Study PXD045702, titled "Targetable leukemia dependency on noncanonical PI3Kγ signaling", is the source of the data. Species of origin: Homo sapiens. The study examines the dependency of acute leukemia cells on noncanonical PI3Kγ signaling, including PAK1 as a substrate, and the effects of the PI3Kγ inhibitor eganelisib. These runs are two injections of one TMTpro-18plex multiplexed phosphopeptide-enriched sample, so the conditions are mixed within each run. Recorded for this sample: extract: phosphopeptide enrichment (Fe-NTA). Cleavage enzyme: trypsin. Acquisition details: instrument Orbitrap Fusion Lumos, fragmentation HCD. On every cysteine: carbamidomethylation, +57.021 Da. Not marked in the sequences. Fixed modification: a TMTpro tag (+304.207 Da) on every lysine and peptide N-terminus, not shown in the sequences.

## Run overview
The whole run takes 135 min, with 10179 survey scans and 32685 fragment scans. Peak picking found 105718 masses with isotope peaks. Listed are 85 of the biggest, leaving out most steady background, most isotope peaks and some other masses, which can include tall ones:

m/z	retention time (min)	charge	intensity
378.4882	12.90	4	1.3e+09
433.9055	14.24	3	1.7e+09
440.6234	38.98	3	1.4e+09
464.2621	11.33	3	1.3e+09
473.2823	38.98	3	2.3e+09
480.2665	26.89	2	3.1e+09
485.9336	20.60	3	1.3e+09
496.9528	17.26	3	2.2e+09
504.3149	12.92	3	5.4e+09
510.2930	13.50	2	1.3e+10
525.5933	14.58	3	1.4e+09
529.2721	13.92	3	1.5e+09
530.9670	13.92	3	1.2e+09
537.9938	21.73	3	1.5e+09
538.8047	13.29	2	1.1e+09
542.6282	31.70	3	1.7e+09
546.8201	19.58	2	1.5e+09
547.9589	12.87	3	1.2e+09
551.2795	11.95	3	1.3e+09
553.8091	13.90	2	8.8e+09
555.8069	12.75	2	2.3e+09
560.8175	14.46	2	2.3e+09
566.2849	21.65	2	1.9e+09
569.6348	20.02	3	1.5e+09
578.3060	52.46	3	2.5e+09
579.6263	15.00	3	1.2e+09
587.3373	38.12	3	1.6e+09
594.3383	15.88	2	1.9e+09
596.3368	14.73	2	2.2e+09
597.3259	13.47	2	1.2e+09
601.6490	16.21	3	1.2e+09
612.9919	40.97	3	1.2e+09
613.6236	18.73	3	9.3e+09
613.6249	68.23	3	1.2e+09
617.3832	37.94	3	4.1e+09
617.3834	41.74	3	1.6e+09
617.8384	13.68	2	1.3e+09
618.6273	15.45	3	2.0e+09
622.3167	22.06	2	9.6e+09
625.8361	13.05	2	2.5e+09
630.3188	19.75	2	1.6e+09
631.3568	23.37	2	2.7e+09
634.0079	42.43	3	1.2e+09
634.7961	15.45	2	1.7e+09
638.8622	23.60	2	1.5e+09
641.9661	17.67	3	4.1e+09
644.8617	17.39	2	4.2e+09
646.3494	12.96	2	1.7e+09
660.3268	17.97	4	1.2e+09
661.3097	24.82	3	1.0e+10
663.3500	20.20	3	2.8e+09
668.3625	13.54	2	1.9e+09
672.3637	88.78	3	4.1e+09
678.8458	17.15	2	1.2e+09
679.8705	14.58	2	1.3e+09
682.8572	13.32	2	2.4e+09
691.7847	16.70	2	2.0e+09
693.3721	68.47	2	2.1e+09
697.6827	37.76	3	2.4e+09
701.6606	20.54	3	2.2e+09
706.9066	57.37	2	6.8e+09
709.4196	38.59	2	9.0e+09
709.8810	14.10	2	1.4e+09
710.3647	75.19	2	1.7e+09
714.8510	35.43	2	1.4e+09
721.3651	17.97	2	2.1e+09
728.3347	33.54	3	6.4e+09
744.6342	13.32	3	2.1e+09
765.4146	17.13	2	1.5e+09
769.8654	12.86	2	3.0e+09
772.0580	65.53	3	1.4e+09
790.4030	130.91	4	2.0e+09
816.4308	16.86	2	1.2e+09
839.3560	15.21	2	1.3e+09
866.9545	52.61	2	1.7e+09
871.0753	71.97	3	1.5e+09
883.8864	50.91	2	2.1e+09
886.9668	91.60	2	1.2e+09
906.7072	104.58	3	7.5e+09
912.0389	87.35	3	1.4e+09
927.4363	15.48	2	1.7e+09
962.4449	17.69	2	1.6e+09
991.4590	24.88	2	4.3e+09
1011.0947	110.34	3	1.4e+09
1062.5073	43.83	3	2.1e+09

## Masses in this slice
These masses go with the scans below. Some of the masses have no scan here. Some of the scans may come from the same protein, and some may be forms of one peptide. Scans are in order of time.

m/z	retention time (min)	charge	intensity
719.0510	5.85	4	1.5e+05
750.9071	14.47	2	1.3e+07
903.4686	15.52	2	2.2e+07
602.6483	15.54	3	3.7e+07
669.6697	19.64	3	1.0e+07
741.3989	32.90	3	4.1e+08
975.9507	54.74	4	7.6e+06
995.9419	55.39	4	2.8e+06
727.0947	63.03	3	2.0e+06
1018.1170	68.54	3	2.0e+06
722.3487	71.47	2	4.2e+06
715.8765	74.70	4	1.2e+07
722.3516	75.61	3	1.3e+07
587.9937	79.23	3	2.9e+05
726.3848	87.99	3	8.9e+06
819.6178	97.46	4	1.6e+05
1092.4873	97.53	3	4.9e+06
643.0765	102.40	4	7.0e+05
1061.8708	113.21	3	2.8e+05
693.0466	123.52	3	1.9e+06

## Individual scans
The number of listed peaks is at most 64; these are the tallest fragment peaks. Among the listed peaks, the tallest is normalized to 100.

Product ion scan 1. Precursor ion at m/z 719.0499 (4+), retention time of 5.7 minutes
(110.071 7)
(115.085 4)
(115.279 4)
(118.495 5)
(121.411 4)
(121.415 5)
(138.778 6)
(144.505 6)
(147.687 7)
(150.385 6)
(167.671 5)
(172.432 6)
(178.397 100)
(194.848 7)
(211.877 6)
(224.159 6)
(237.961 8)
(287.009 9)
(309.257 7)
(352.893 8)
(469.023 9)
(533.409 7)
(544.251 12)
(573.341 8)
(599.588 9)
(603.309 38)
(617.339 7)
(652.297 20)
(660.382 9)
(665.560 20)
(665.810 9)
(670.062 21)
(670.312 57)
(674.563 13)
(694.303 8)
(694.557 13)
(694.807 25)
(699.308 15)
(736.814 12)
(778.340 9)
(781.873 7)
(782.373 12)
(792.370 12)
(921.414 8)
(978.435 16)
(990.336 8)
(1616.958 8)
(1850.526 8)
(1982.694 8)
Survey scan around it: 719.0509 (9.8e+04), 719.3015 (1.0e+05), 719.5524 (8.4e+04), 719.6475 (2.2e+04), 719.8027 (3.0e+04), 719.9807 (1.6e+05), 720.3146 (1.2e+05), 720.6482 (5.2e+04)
Putative peptide: NEEDEGHSNSS(ph)PRHS(ph)EAATAQR - tentative, 55%
Matched peaks:
110.071  imm. H
603.309  y(11)-H3PO4++
617.339  y(6)
652.297  y(11)++
694.557  precursor-H3PO4++++
694.807  precursor-H3PO4++++ isotope
736.814  b(11)-H3PO4++
792.370  b(4)
921.414  b(5)
978.435  b(6)

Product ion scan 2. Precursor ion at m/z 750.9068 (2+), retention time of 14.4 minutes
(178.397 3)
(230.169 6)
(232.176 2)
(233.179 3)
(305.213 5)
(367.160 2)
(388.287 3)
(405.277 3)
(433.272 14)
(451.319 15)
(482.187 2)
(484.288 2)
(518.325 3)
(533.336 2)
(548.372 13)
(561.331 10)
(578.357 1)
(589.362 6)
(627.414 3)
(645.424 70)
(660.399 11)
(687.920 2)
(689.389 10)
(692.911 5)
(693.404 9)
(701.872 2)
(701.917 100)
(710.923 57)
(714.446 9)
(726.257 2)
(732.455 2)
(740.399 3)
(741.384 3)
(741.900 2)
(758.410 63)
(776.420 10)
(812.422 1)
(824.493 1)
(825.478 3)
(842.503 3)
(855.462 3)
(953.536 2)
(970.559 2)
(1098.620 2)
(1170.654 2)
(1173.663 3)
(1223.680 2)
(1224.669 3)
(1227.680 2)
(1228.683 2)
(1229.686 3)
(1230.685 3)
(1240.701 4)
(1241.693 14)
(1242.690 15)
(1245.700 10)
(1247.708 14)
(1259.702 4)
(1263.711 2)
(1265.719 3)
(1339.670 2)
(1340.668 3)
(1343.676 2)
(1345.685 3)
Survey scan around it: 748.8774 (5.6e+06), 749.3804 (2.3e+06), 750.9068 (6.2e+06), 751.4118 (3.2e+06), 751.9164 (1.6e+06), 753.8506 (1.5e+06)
Putative peptide: QQQS(ph)PPK - firm, 99%
Matched peaks:
305.213  cleaved tag
405.277  a(1)
433.272  b(1)
451.319  y(1)
533.336  a(2)
548.372  y(2)
561.331  b(2)
627.414  y(3)-H2O
645.424  y(3)
689.389  b(3)
701.917  precursor-H3PO4++
714.446  y(4)-H3PO4
741.900  precursor-H2O++
758.410  b(4)-H3PO4
812.422  y(4)
842.503  y(5)-H3PO4
855.462  b(5)-H3PO4
970.559  y(6)-H3PO4

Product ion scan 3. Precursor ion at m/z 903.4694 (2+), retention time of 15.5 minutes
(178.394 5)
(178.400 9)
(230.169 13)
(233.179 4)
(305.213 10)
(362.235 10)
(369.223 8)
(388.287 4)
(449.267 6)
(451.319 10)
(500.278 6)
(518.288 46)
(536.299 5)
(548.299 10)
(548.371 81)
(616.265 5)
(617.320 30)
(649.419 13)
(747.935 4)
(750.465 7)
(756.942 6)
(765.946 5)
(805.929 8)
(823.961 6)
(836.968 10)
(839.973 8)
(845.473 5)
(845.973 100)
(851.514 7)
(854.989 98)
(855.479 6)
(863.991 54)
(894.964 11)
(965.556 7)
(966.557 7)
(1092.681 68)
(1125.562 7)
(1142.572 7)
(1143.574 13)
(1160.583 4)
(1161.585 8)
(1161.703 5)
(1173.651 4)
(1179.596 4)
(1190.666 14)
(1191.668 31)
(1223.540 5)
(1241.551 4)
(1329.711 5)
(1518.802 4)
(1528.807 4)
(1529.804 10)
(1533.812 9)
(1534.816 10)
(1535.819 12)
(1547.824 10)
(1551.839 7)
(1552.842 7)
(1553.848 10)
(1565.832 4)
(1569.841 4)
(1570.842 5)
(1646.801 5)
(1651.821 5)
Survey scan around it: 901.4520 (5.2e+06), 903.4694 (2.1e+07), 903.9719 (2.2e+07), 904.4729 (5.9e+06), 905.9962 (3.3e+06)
Putative peptide: GSS(ph)PQNTTTPK - firm, 99%
Matched peaks:
305.213  cleaved tag
362.235  b(1)
449.267  b(2)
451.319  y(1)
518.288  b(3)-H3PO4
548.371  y(2)
616.265  b(3)
649.419  y(3)
750.465  y(4)
851.514  y(5)
965.556  y(6)
966.557  y(6) isotope
1160.583  b(9)-H3PO4
1190.666  y(8)

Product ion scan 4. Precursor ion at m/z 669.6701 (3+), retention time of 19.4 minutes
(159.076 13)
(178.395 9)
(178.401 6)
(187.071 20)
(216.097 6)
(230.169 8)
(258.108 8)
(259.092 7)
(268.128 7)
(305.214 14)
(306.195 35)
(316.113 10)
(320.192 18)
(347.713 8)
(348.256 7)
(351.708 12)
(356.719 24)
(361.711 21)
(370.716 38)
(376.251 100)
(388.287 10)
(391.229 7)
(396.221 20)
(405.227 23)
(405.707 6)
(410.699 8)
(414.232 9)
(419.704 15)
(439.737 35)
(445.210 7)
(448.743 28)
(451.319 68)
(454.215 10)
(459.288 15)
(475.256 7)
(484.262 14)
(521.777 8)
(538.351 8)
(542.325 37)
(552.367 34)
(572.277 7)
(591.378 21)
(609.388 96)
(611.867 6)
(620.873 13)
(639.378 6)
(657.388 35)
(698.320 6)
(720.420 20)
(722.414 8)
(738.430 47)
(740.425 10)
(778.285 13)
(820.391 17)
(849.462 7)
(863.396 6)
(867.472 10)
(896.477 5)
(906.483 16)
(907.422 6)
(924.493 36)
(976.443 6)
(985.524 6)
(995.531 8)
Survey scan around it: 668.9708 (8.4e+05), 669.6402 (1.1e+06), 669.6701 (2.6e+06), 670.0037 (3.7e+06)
Putative peptide: APS(ph)PTSSAGEEGTK - firm, 99%
Matched peaks:
159.076  int SA
187.071  int GE
216.097  int SAG
258.108  int AGE
259.092  int EE
305.214  cleaved tag
316.113  int GEE
348.256  a(1)
376.251  b(1)
451.319  y(1)
542.325  b(3)-H3PO4
552.367  y(2)
591.378  y(3)-H2O
609.388  y(3)
639.378  b(4)-H3PO4
720.420  y(4)-H2O
738.430  y(4)
740.425  b(5)-H3PO4
820.391  b(5)-H2O
849.462  y(5)-H2O
867.472  y(5)
906.483  y(6)-H2O
907.422  b(6)-H2O
924.493  y(6)
985.524  b(8)-H3PO4
995.531  y(7)

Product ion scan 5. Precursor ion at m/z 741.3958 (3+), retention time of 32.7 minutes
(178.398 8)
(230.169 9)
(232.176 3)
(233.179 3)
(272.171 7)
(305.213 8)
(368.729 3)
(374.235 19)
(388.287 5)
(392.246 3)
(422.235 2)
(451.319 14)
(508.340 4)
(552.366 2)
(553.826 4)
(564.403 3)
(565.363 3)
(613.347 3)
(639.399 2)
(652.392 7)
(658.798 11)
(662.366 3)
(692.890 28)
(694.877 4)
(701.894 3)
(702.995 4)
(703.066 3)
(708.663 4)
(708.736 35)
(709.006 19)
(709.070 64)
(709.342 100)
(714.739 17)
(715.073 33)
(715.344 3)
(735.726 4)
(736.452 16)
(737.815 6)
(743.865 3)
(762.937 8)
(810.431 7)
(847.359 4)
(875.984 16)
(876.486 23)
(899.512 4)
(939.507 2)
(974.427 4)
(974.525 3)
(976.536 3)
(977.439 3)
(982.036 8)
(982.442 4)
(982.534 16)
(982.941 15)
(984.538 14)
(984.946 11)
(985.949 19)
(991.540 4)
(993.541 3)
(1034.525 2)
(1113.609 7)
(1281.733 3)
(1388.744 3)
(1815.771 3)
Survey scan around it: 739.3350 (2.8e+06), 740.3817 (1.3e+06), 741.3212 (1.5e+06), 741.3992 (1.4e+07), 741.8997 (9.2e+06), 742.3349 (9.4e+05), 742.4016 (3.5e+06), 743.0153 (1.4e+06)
Putative peptide: S(ph)PESRPSVVYPSTK - firm, 98%
Matched peaks:
305.213  cleaved tag
368.729  y(4)++
422.235  b(5)-H3PO4++
451.319  y(1)
552.366  y(2)
613.347  b(9)-H3PO4++
639.399  y(3)
694.877  b(10)-H3PO4++
708.736  precursor-H3PO4+++
709.070  precursor-H3PO4+++ isotope
736.452  y(4)
743.865  b(10)++
762.937  y(11)++
875.984  y(13)++
876.486  y(13)++ isotope
899.512  y(5)
1281.733  y(9)
1388.744  b(10)-H3PO4

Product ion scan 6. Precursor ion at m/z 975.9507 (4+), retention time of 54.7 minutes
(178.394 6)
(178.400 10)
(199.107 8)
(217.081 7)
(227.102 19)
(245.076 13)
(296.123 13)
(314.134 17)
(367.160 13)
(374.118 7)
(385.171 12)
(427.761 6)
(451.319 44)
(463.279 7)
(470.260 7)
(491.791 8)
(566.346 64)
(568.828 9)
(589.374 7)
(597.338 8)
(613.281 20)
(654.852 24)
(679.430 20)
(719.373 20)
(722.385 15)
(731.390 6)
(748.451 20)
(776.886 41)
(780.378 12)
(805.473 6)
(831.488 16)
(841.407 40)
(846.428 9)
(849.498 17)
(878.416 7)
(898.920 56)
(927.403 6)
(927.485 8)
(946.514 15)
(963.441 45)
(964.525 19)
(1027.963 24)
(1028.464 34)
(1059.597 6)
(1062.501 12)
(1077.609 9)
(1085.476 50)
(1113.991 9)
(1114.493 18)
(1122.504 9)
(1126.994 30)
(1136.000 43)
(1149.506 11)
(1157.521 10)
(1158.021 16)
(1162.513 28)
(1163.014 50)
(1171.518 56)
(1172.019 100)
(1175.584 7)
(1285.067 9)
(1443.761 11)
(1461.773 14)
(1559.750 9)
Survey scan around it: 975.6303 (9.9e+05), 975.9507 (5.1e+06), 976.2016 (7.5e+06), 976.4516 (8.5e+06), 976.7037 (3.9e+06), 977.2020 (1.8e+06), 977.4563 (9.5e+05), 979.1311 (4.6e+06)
Putative peptide: GARPPAAGPGGDEDEDEEDTAPESALDTS(ph)LDK - firm, 98%
Matched peaks:
199.107  int PE-CO
217.081  int DT
227.102  int PE
245.076  int DE
296.123  int PES-H2O
314.134  int PES
374.118  int EDE
385.171  int DTAP
427.761  b(6)++
451.319  y(1)
463.279  b(7)++
491.791  b(8)++
566.346  y(2)
568.828  b(10)++
589.374  b(3)
597.338  b(11)++
613.281  int PESALD
654.852  b(12)++
679.430  y(3)
719.373  b(13)++
731.390  y(11)-H3PO4++
748.451  y(4)-H3PO4
776.886  b(14)++
780.378  y(11)++
841.407  b(15)++
846.428  y(4)
849.498  y(5)-H3PO4
898.920  b(16)++
963.441  b(17)++
964.525  y(6)-H3PO4
1027.963  b(18)++
1028.464  b(18)++ isotope
1062.501  y(6)
1077.609  y(7)-H3PO4
1085.476  b(19)++
1126.994  b(20)-H2O++
1136.000  b(20)++
1162.513  b(21)-H2O++
1163.014  b(21)-NH3++
1171.518  b(21)++
1172.019  b(21)++ isotope
1175.584  y(7)
1461.773  y(11)-H3PO4
1559.750  y(11)

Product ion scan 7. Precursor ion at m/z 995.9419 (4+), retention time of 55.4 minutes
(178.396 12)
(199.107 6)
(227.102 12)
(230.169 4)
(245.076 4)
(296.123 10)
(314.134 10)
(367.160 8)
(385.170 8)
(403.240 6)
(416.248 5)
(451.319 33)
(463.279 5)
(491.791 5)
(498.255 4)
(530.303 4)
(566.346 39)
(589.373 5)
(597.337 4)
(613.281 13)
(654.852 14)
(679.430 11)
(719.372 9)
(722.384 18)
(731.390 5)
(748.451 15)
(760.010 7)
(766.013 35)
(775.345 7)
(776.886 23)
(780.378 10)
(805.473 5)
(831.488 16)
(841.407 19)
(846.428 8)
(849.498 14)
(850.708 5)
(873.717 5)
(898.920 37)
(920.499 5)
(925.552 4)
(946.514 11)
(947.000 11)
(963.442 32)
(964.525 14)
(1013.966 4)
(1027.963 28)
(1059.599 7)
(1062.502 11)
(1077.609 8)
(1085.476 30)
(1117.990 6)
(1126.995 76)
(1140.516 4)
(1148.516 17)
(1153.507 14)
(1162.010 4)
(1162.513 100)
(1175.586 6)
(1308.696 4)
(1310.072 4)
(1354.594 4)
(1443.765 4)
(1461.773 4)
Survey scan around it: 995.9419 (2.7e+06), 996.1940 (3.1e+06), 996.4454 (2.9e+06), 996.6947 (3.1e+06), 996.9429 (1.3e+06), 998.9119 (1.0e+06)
Compared with scan 6, the neutral mass is about 79.96 Da heavier. Recurring here: scan 6's b(19)++, y(1), y(2), y(3), y(4), y(6), y(7) and y(11)++.
Putative peptide: GARPPAAGPGGDEDEDEEDT(ph)APESALDTS(ph)LDK - firm, 98%
Matched peaks:
199.107  int PE-CO
227.102  int PE
245.076  int DE
296.123  int PES-H2O
314.134  int PES
385.170  int APES
451.319  y(1)
463.279  b(7)++
491.791  b(8)++
498.255  int PESAL
566.346  y(2)
589.373  b(3)
597.337  b(11)++
613.281  int PESALD
654.852  b(12)++
679.430  y(3)
719.372  b(13)++
731.390  y(11)-H3PO4++
748.451  y(4)-H3PO4
776.886  b(14)++
780.378  y(11)++
841.407  b(15)++
846.428  y(4)
849.498  y(5)-H3PO4
898.920  b(16)++
925.552  b(7)
963.442  b(17)++
964.525  y(6)-H3PO4
1027.963  b(18)++
1062.502  y(6)
1077.609  y(7)-H3PO4
1085.476  b(19)++
1126.995  b(20)-H3PO4++
1162.513  b(21)-H3PO4++
1175.586  y(7)
1308.696  b(12)
1354.594  b(25)-H3PO4++
1461.773  y(11)-H3PO4

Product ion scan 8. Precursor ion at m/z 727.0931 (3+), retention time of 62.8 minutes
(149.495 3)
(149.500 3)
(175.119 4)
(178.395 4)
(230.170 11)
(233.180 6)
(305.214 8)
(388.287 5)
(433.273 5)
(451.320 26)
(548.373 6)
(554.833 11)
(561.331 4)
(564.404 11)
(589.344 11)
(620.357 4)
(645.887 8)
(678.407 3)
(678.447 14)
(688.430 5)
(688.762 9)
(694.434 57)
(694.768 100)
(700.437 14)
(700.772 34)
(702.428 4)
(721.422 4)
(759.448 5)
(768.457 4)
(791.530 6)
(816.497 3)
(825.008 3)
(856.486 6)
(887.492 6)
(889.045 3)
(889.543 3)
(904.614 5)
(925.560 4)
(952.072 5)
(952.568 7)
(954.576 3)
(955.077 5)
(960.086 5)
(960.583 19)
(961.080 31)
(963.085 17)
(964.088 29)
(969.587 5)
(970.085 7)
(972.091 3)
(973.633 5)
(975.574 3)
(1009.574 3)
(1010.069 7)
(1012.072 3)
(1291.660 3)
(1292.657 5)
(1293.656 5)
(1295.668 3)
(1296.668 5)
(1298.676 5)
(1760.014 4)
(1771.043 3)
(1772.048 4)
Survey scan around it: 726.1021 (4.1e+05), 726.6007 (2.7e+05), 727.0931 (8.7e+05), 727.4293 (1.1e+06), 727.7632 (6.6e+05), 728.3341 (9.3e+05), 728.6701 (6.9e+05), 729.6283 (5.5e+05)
Putative peptide: QQKDS(ph)LINLK - firm, 99%
Matched peaks:
305.214  cleaved tag
433.273  b(1)
451.320  y(1)
554.833  b(4)++
561.331  b(2)
564.404  y(2)
589.344  b(5)-H3PO4++
645.887  b(6)-H3PO4++
678.447  y(3)
694.434  precursor-H3PO4+++
694.768  precursor-H3PO4+++ isotope
702.428  b(7)-H3PO4++
721.422  precursor-NH3+++
759.448  b(8)-H3PO4++
791.530  y(4)
825.008  y(9)-H3PO4++
904.614  y(5)
973.633  y(6)-H3PO4

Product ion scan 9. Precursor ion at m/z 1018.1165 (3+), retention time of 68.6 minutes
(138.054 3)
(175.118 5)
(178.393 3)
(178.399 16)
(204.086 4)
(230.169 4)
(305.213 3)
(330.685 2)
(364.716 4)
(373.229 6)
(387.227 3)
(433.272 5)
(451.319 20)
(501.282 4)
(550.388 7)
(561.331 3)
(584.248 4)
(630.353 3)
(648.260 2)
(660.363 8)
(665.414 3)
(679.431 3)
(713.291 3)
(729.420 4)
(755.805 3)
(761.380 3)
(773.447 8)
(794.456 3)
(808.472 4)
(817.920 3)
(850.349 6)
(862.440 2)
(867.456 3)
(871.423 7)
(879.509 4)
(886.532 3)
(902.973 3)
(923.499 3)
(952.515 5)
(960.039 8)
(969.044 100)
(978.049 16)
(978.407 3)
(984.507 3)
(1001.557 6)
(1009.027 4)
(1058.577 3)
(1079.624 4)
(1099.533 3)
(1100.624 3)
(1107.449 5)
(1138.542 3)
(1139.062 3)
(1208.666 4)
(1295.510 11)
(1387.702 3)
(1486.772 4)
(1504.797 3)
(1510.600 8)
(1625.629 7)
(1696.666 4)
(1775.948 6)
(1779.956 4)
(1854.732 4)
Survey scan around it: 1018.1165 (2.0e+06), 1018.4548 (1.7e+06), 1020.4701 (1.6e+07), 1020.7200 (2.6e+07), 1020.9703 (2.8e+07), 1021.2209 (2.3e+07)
Putative peptide: TAS(ph)NIIDVSAADSQGMEQHEYMDR - tentative, 60%; else T(ph)ASNIIDVSAADSQGMEQHEYMDR - speculative, 35%
Too few site-determining ions to place the modification firmly.
Matched peaks for the first candidate:
175.118  y(1)
305.213  cleaved tag
584.248  y(4)
648.260  y(10)++
660.363  b(4)-H3PO4
713.291  y(5)
755.805  y(12)++
773.447  b(5)-H3PO4
850.349  y(6)
871.423  b(5)
886.532  b(6)-H3PO4
978.407  y(7)
984.507  b(6)
1001.557  b(7)-H3PO4
1099.533  b(7)
1100.624  b(8)-H3PO4
1107.449  y(8)
1295.510  y(10)
1510.600  y(12)
1625.629  y(13)
1696.666  y(14)
1854.732  y(16)

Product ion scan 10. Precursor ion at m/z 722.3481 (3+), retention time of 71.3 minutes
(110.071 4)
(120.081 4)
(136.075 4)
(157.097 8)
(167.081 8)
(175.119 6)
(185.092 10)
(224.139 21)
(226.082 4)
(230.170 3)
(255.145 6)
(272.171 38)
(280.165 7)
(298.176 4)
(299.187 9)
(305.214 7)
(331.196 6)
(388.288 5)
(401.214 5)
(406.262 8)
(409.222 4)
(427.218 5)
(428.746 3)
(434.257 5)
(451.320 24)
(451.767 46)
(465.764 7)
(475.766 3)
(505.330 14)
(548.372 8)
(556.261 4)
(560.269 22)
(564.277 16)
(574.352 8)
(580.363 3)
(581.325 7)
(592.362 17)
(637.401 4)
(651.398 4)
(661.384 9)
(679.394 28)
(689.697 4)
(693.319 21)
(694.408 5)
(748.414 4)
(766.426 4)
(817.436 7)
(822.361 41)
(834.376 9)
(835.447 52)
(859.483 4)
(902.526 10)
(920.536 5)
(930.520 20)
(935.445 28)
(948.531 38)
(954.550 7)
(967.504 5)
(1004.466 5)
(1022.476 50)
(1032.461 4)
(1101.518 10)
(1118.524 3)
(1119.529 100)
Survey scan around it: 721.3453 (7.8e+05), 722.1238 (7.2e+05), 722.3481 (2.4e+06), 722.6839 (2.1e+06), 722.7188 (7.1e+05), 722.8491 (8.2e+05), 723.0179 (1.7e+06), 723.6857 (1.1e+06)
Putative peptide: TVSSSS(ph)LPSLEEYEPR - good, 90%; else TVSSS(ph)SLPSLEEYEPR - speculative, 5%
Too few site-determining ions to place the modification firmly.
Matched peaks for the first candidate:
136.075  imm. Y
157.097  int PS-CO
167.081  int PS-H2O
175.119  y(1)
185.092  int PS
255.145  y(2)-NH3
272.171  y(2)
280.165  int LPS-H2O
298.176  int LPS
305.214  cleaved tag
401.214  y(3)
406.262  b(1)
427.218  int PSLE
505.330  b(2)
556.261  int PSLEE
560.269  y(9)++
564.277  y(4)
574.352  b(3)-H2O
592.362  b(3)
651.398  a(4)
661.384  b(4)-H2O
679.394  b(4)
693.319  y(5)
748.414  b(5)-H2O
766.426  b(5)
822.361  y(6)
835.447  b(6)-H3PO4
935.445  y(7)
948.531  b(7)-H3PO4
1004.466  y(8)-H2O
1022.476  y(8)
1101.518  y(9)-H2O
1119.529  y(9)

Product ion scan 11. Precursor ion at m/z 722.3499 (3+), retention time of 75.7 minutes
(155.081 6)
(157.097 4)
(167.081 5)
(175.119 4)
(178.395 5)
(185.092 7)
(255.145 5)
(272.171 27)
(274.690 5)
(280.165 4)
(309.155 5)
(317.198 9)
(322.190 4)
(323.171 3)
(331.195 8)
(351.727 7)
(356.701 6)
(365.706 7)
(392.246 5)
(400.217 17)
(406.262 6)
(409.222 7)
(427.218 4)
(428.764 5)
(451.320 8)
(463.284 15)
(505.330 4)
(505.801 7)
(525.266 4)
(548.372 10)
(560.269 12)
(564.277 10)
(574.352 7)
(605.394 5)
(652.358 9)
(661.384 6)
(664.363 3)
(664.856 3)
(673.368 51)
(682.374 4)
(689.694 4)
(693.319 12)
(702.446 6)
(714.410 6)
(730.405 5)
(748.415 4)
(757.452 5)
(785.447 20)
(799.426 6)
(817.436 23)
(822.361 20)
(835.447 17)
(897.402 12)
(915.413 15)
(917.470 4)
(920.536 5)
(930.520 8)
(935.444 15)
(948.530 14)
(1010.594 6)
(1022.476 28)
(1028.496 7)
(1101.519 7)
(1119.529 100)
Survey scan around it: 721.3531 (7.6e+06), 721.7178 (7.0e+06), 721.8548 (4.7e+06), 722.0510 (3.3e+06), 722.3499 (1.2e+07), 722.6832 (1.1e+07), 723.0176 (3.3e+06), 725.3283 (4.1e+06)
The same precursor as scan 10, but 4 min later. A modification may sit on another residue here, which would move the fragments between the two sites. The peaks in common include that scan's y(2), y(4), y(5), y(6), y(7), y(8), y(9) and y(9)++.
Putative peptide: TVS(ph)SSSLPSLEEYEPR - fair, 70%; else TVSS(ph)SSLPSLEEYEPR - speculative, 25%
Too few site-determining ions to place the modification firmly.
Matched peaks for the first candidate:
157.097  int PS-CO
167.081  int PS-H2O
175.119  y(1)
185.092  int PS
255.145  y(2)-NH3
272.171  y(2)
406.262  b(1)
427.218  int PSLE
505.330  b(2)
560.269  y(9)++
564.277  y(4)
574.352  b(3)-H3PO4
661.384  b(4)-H3PO4
689.694  precursor-H3PO4+++
693.319  y(5)
748.415  b(5)-H3PO4
822.361  y(6)
835.447  b(6)-H3PO4
915.413  b(6)-H2O
935.444  y(7)
948.530  b(7)-H3PO4
1022.476  y(8)
1028.496  b(7)-H2O
1101.519  y(9)-H2O
1119.529  y(9)

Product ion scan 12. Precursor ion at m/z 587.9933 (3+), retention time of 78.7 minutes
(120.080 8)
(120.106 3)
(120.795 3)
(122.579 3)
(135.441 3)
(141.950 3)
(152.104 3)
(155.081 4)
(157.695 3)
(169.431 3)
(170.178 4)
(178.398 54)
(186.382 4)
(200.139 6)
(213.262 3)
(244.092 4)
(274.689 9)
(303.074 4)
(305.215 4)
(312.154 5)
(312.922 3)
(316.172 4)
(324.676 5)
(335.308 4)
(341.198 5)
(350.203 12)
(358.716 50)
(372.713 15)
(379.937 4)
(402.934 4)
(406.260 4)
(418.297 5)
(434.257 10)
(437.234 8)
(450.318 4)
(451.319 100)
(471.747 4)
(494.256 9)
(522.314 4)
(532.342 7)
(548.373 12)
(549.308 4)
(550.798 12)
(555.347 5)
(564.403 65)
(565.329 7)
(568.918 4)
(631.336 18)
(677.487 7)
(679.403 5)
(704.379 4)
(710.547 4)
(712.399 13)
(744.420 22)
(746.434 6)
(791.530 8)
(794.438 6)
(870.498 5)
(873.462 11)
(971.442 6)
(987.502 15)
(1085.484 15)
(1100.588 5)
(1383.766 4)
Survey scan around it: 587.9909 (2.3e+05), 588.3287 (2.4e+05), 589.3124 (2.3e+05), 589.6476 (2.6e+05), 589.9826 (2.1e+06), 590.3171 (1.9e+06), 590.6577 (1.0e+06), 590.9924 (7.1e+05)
Putative peptide: EQS(ph)LENLIK - firm, 99%
Matched peaks:
244.092  int EN
305.215  cleaved tag
406.260  a(1)
434.257  b(1)
451.319  y(1)
564.403  y(2)
631.336  b(3)-H3PO4
677.487  y(3)
744.420  b(4)-H3PO4
791.530  y(4)
873.462  b(5)-H3PO4
971.442  b(5)
987.502  b(6)-H3PO4
1085.484  b(6)
1100.588  b(7)-H3PO4

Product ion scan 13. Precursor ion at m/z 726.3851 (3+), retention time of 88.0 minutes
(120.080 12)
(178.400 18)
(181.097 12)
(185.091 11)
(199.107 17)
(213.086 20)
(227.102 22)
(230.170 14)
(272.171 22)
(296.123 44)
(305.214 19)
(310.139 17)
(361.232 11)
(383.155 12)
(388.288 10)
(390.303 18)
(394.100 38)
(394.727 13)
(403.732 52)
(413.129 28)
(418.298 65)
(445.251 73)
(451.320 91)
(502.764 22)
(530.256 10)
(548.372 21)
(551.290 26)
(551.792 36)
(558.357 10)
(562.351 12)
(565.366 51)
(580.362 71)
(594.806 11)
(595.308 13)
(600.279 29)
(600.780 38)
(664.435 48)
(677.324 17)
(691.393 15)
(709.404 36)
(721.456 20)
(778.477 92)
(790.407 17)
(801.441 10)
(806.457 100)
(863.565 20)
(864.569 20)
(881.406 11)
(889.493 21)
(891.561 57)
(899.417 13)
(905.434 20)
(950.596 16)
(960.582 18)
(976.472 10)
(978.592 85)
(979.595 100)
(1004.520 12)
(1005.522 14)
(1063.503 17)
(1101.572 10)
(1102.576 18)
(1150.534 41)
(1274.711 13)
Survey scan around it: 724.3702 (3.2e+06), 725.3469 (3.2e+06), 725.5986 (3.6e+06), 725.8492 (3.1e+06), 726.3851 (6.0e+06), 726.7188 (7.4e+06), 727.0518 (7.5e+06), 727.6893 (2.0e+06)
Putative peptide: IFVGGLSPDT(ph)PEEK - firm, 99%
Matched peaks:
120.080  imm. F
185.091  int SP
199.107  int PE-CO
213.086  int PD
227.102  int PE
305.214  cleaved tag
390.303  a(1)
394.100  int PDT(ph)
394.727  y(4)-H2O++
403.732  y(4)++
418.298  b(1)
445.251  y(5)-H3PO4++
451.320  y(1)
502.764  y(6)-H3PO4++
551.290  y(7)-H3PO4++
562.351  y(2)-H2O
565.366  b(2)
580.362  y(2)
594.806  y(8)-H3PO4++
595.308  y(8)-H3PO4++ isotope
600.279  y(7)++
600.780  y(7)++ isotope
664.435  b(3)
691.393  y(3)-H2O
709.404  y(3)
721.456  b(4)
778.477  b(5)
806.457  y(4)
863.565  a(6)
864.569  a(6) isotope
889.493  y(5)-H3PO4
891.561  b(6)
950.596  a(7)
960.582  b(7)-H2O
978.592  b(7)
979.595  b(7) isotope
1004.520  y(6)-H3PO4
1005.522  y(6)-H3PO4 isotope
1101.572  y(7)-H3PO4

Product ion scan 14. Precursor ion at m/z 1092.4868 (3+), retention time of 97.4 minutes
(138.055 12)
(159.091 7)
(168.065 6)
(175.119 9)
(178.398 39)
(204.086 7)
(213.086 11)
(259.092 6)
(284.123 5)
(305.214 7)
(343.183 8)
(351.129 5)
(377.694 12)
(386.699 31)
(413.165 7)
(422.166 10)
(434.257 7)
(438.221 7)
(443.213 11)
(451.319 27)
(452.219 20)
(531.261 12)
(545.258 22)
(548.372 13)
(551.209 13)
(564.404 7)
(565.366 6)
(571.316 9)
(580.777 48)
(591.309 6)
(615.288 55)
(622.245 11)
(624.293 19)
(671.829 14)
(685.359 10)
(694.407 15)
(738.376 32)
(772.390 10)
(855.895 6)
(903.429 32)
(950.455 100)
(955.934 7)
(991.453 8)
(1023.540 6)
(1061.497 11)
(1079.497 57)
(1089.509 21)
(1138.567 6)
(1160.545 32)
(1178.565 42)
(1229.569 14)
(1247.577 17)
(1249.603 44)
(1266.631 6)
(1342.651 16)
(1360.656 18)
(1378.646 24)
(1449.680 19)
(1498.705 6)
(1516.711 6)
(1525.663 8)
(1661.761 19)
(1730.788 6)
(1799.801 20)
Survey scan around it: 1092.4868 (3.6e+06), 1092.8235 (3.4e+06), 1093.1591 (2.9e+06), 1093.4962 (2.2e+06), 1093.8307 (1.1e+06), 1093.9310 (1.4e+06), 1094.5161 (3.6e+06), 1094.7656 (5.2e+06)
Putative peptide: EHNSMWASLSS(ph)PDAEAVEPDFSSIER - good, 90%; else EHNSMWASLS(ph)SPDAEAVEPDFSSIER - speculative, 5%
Too few site-determining ions to place the modification firmly.
Matched peaks for the first candidate:
159.091  imm. W
175.119  y(1)
213.086  int PD
284.123  int PDA
305.214  cleaved tag
343.183  b(3)++
377.694  b(4)-H2O++
386.699  b(4)++
413.165  int PDAE
434.257  b(1)
443.213  b(5)-H2O++
452.219  b(5)++
545.258  b(6)++
571.316  b(2)
580.777  b(7)++
591.309  y(5)
615.288  b(8)-H2O++
624.293  b(8)++
671.829  b(9)-H2O++
685.359  b(3)
738.376  y(6)
772.390  b(4)
903.429  b(5)
950.455  y(8)
1061.497  y(9)-H2O
1079.497  y(9)
1089.509  b(6)
1160.545  b(7)
1178.565  y(10)
1229.569  b(8)-H2O
1247.577  b(8)
1249.603  y(11)
1342.651  b(9)-H2O
1360.656  b(9)
1378.646  y(12)
1449.680  y(13)
1516.711  b(11)-H3PO4
1661.761  y(15)
1730.788  y(16)-H3PO4

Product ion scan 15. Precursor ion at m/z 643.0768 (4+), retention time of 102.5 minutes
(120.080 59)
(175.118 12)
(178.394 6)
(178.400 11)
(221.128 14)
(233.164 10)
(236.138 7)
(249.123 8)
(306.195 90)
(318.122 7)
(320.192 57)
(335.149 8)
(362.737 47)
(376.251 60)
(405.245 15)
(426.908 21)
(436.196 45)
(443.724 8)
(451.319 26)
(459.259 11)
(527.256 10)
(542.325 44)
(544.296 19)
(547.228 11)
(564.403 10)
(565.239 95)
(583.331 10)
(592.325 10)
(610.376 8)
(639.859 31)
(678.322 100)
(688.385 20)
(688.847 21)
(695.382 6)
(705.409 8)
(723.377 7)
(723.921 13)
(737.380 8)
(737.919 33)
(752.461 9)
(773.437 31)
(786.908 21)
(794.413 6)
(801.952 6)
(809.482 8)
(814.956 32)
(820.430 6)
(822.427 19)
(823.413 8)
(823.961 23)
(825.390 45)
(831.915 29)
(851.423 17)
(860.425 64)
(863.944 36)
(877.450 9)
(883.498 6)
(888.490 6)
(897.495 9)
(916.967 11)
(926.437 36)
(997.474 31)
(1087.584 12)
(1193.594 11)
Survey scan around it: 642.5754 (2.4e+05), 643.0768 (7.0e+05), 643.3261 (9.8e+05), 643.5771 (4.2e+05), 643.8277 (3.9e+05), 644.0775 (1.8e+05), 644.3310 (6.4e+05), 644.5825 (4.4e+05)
Putative peptide: APS(ph)PLGPTRDPVATFLETCR - firm, 99%
Matched peaks:
120.080  imm. F
175.118  y(1)
221.128  int TF-CO
249.123  int TF
318.122  y(2)-NH3
335.149  y(2)
376.251  b(1)
436.196  y(3)
542.325  b(3)-H3PO4
547.228  y(4)-H2O
565.239  y(4)
639.859  b(10)-H3PO4++
678.322  y(5)
688.385  b(11)-H3PO4++
688.847  b(10)++
737.380  b(11)++
737.919  b(12)-H3PO4++
752.461  b(5)-H3PO4
773.437  b(13)-H3PO4++
786.908  b(12)++
809.482  b(6)-H3PO4
822.427  b(13)++
823.961  b(14)-H3PO4++
825.390  y(6)
831.915  y(14)++
851.423  y(15)-H2O++
860.425  y(15)++
863.944  b(14)-H2O++
897.495  b(15)-H3PO4++
916.967  y(16)++
926.437  y(7)
997.474  y(8)
1193.594  y(10)

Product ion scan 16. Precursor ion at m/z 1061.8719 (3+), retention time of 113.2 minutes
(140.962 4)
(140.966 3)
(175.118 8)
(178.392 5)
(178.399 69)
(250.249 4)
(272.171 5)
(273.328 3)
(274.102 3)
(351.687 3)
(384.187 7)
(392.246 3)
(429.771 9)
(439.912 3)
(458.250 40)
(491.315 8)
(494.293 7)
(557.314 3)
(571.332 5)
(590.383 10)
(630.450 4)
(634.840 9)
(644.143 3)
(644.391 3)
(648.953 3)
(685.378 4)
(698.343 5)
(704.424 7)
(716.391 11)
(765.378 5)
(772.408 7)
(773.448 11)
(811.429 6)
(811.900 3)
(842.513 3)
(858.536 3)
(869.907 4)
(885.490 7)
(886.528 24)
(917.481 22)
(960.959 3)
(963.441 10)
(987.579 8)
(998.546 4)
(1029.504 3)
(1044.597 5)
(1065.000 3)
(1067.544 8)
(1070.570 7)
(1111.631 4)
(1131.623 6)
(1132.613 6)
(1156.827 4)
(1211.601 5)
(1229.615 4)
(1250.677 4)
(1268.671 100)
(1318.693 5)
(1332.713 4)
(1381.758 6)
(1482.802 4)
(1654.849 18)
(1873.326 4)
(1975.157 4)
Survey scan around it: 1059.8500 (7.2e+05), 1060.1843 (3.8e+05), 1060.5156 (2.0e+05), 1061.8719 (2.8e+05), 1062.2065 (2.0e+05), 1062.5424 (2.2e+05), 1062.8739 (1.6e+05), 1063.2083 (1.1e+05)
Putative peptide: SVVNS(ph)ITGSSNVGDTLPTGQLSNIPWR - firm, 98%
Matched peaks:
175.118  y(1)
274.102  int GDT
384.187  int PTGQ
392.246  b(1)
458.250  y(3)
491.315  b(2)
571.332  y(4)
590.383  b(3)
634.840  y(11)++
685.378  y(5)
704.424  b(4)
772.408  y(6)
773.448  b(5)-H3PO4
885.490  y(7)
886.528  b(6)-H3PO4
987.579  b(7)-H3PO4
1044.597  b(8)-H3PO4
1067.544  b(7)-H2O
1070.570  y(9)
1131.623  b(9)-H3PO4
1211.601  b(9)-H2O
1229.615  b(9)
1268.671  y(11)
1332.713  b(11)-H3PO4
1381.758  y(12)
1482.802  y(13)
1654.849  y(15)

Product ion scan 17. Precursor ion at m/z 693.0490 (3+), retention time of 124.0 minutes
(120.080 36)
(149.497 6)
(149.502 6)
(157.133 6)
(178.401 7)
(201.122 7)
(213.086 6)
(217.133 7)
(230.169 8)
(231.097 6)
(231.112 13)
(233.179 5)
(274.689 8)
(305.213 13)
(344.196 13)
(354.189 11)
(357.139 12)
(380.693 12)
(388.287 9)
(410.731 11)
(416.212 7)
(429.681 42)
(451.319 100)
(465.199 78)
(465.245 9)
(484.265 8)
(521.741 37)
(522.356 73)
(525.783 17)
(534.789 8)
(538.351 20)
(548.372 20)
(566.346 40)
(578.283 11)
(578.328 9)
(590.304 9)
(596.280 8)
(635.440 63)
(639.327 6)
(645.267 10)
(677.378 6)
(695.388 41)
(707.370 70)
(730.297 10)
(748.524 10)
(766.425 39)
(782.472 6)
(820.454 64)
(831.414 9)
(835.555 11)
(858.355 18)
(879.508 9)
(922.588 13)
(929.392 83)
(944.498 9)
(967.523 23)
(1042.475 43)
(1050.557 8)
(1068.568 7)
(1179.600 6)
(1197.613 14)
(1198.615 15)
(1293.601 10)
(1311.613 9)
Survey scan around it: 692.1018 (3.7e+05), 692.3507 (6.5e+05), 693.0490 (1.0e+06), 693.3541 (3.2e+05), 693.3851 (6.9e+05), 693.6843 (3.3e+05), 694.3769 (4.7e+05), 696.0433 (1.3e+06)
Putative peptide: T(ph)DEQALLSSILAK - good, 90%
Matched peaks:
305.213  cleaved tag
451.319  y(1)
522.356  y(2)
635.440  y(3)
730.297  b(3)
748.524  y(4)
831.414  b(5)-H3PO4
835.555  y(5)
858.355  b(4)
922.588  y(6)
929.392  b(5)
944.498  b(6)-H3PO4
1042.475  b(6)
1311.613  b(9)-H2O
Likely co-fragmented peptide: CLELFTELAEDK (3+), giving y(2) 566.346, b(2) 578.328, y(3) 695.388, b(3) 707.370, y(4) 766.425, b(4) 820.454, y(5) 879.508, b(5) 967.523, b(6) 1068.568, b(7) 1197.613

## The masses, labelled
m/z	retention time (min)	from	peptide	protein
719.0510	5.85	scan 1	NEEDEGHSNSS(ph)PRHS(ph)EAATAQR (uncertain)	HNRNPD, if the peptide is right
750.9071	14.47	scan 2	QQQS(ph)PPK	HELZ
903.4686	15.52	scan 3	GSS(ph)PQNTTTPK	INF2
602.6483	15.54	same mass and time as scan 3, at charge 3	GSS(ph)PQNTTTPK	INF2
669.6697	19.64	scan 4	APS(ph)PTSSAGEEGTK	MTCL2
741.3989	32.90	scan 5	S(ph)PESRPSVVYPSTK	HELZ
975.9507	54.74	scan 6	GARPPAAGPGGDEDEDEEDTAPESALDTS(ph)LDK	INF2
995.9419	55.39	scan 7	GARPPAAGPGGDEDEDEEDT(ph)APESALDTS(ph)LDK	INF2
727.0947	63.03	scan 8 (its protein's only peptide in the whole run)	QQKDS(ph)LINLK	CISD2 (rests on one peptide)
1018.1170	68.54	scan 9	TAS(ph)NIIDVSAADSQGMEQHEYMDR (site uncertain)	LAMTOR1
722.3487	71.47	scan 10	TVSSSS(ph)LPSLEEYEPR (site uncertain)	HELZ
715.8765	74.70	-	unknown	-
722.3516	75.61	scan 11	TVS(ph)SSSLPSLEEYEPR (site uncertain)	HELZ
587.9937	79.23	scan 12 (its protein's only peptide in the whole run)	EQS(ph)LENLIK	DPH5 (rests on one peptide)
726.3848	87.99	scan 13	IFVGGLSPDT(ph)PEEK	HNRNPD
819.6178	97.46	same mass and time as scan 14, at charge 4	EHNSMWASLSS(ph)PDAEAVEPDFSSIER (site uncertain)	INF2
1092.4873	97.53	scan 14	EHNSMWASLSS(ph)PDAEAVEPDFSSIER (site uncertain)	INF2
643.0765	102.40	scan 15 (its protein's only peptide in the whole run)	APS(ph)PLGPTRDPVATFLETCR	FAAP100 (rests on one peptide)
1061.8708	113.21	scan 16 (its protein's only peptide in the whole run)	SVVNS(ph)ITGSSNVGDTLPTGQLSNIPWR	AP3M1 (rests on one peptide)
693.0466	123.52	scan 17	T(ph)DEQALLSSILAK	LAMTOR1

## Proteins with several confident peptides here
- Scans 2, 5, 10 and 11: 3 peptides of Probable helicase with zinc finger domain (HELZ, P42694). These scans cover residues 1123-1129, 1317-1330 and 1736-1751 of its 1942 residues.
- Scans 3, 6, 7 and 14: 3 peptides of Inverted formin-2 (INF2, Q27J81). These scans cover residues 370-380, 579-604 and 1160-1191 of its 1249 residues.
- Scans 9 and 17: 2 peptides of Ragulator complex protein LAMTOR1 (LAMTOR1, Q6IAA8). These scans cover residues 48-84 of its 161 residues.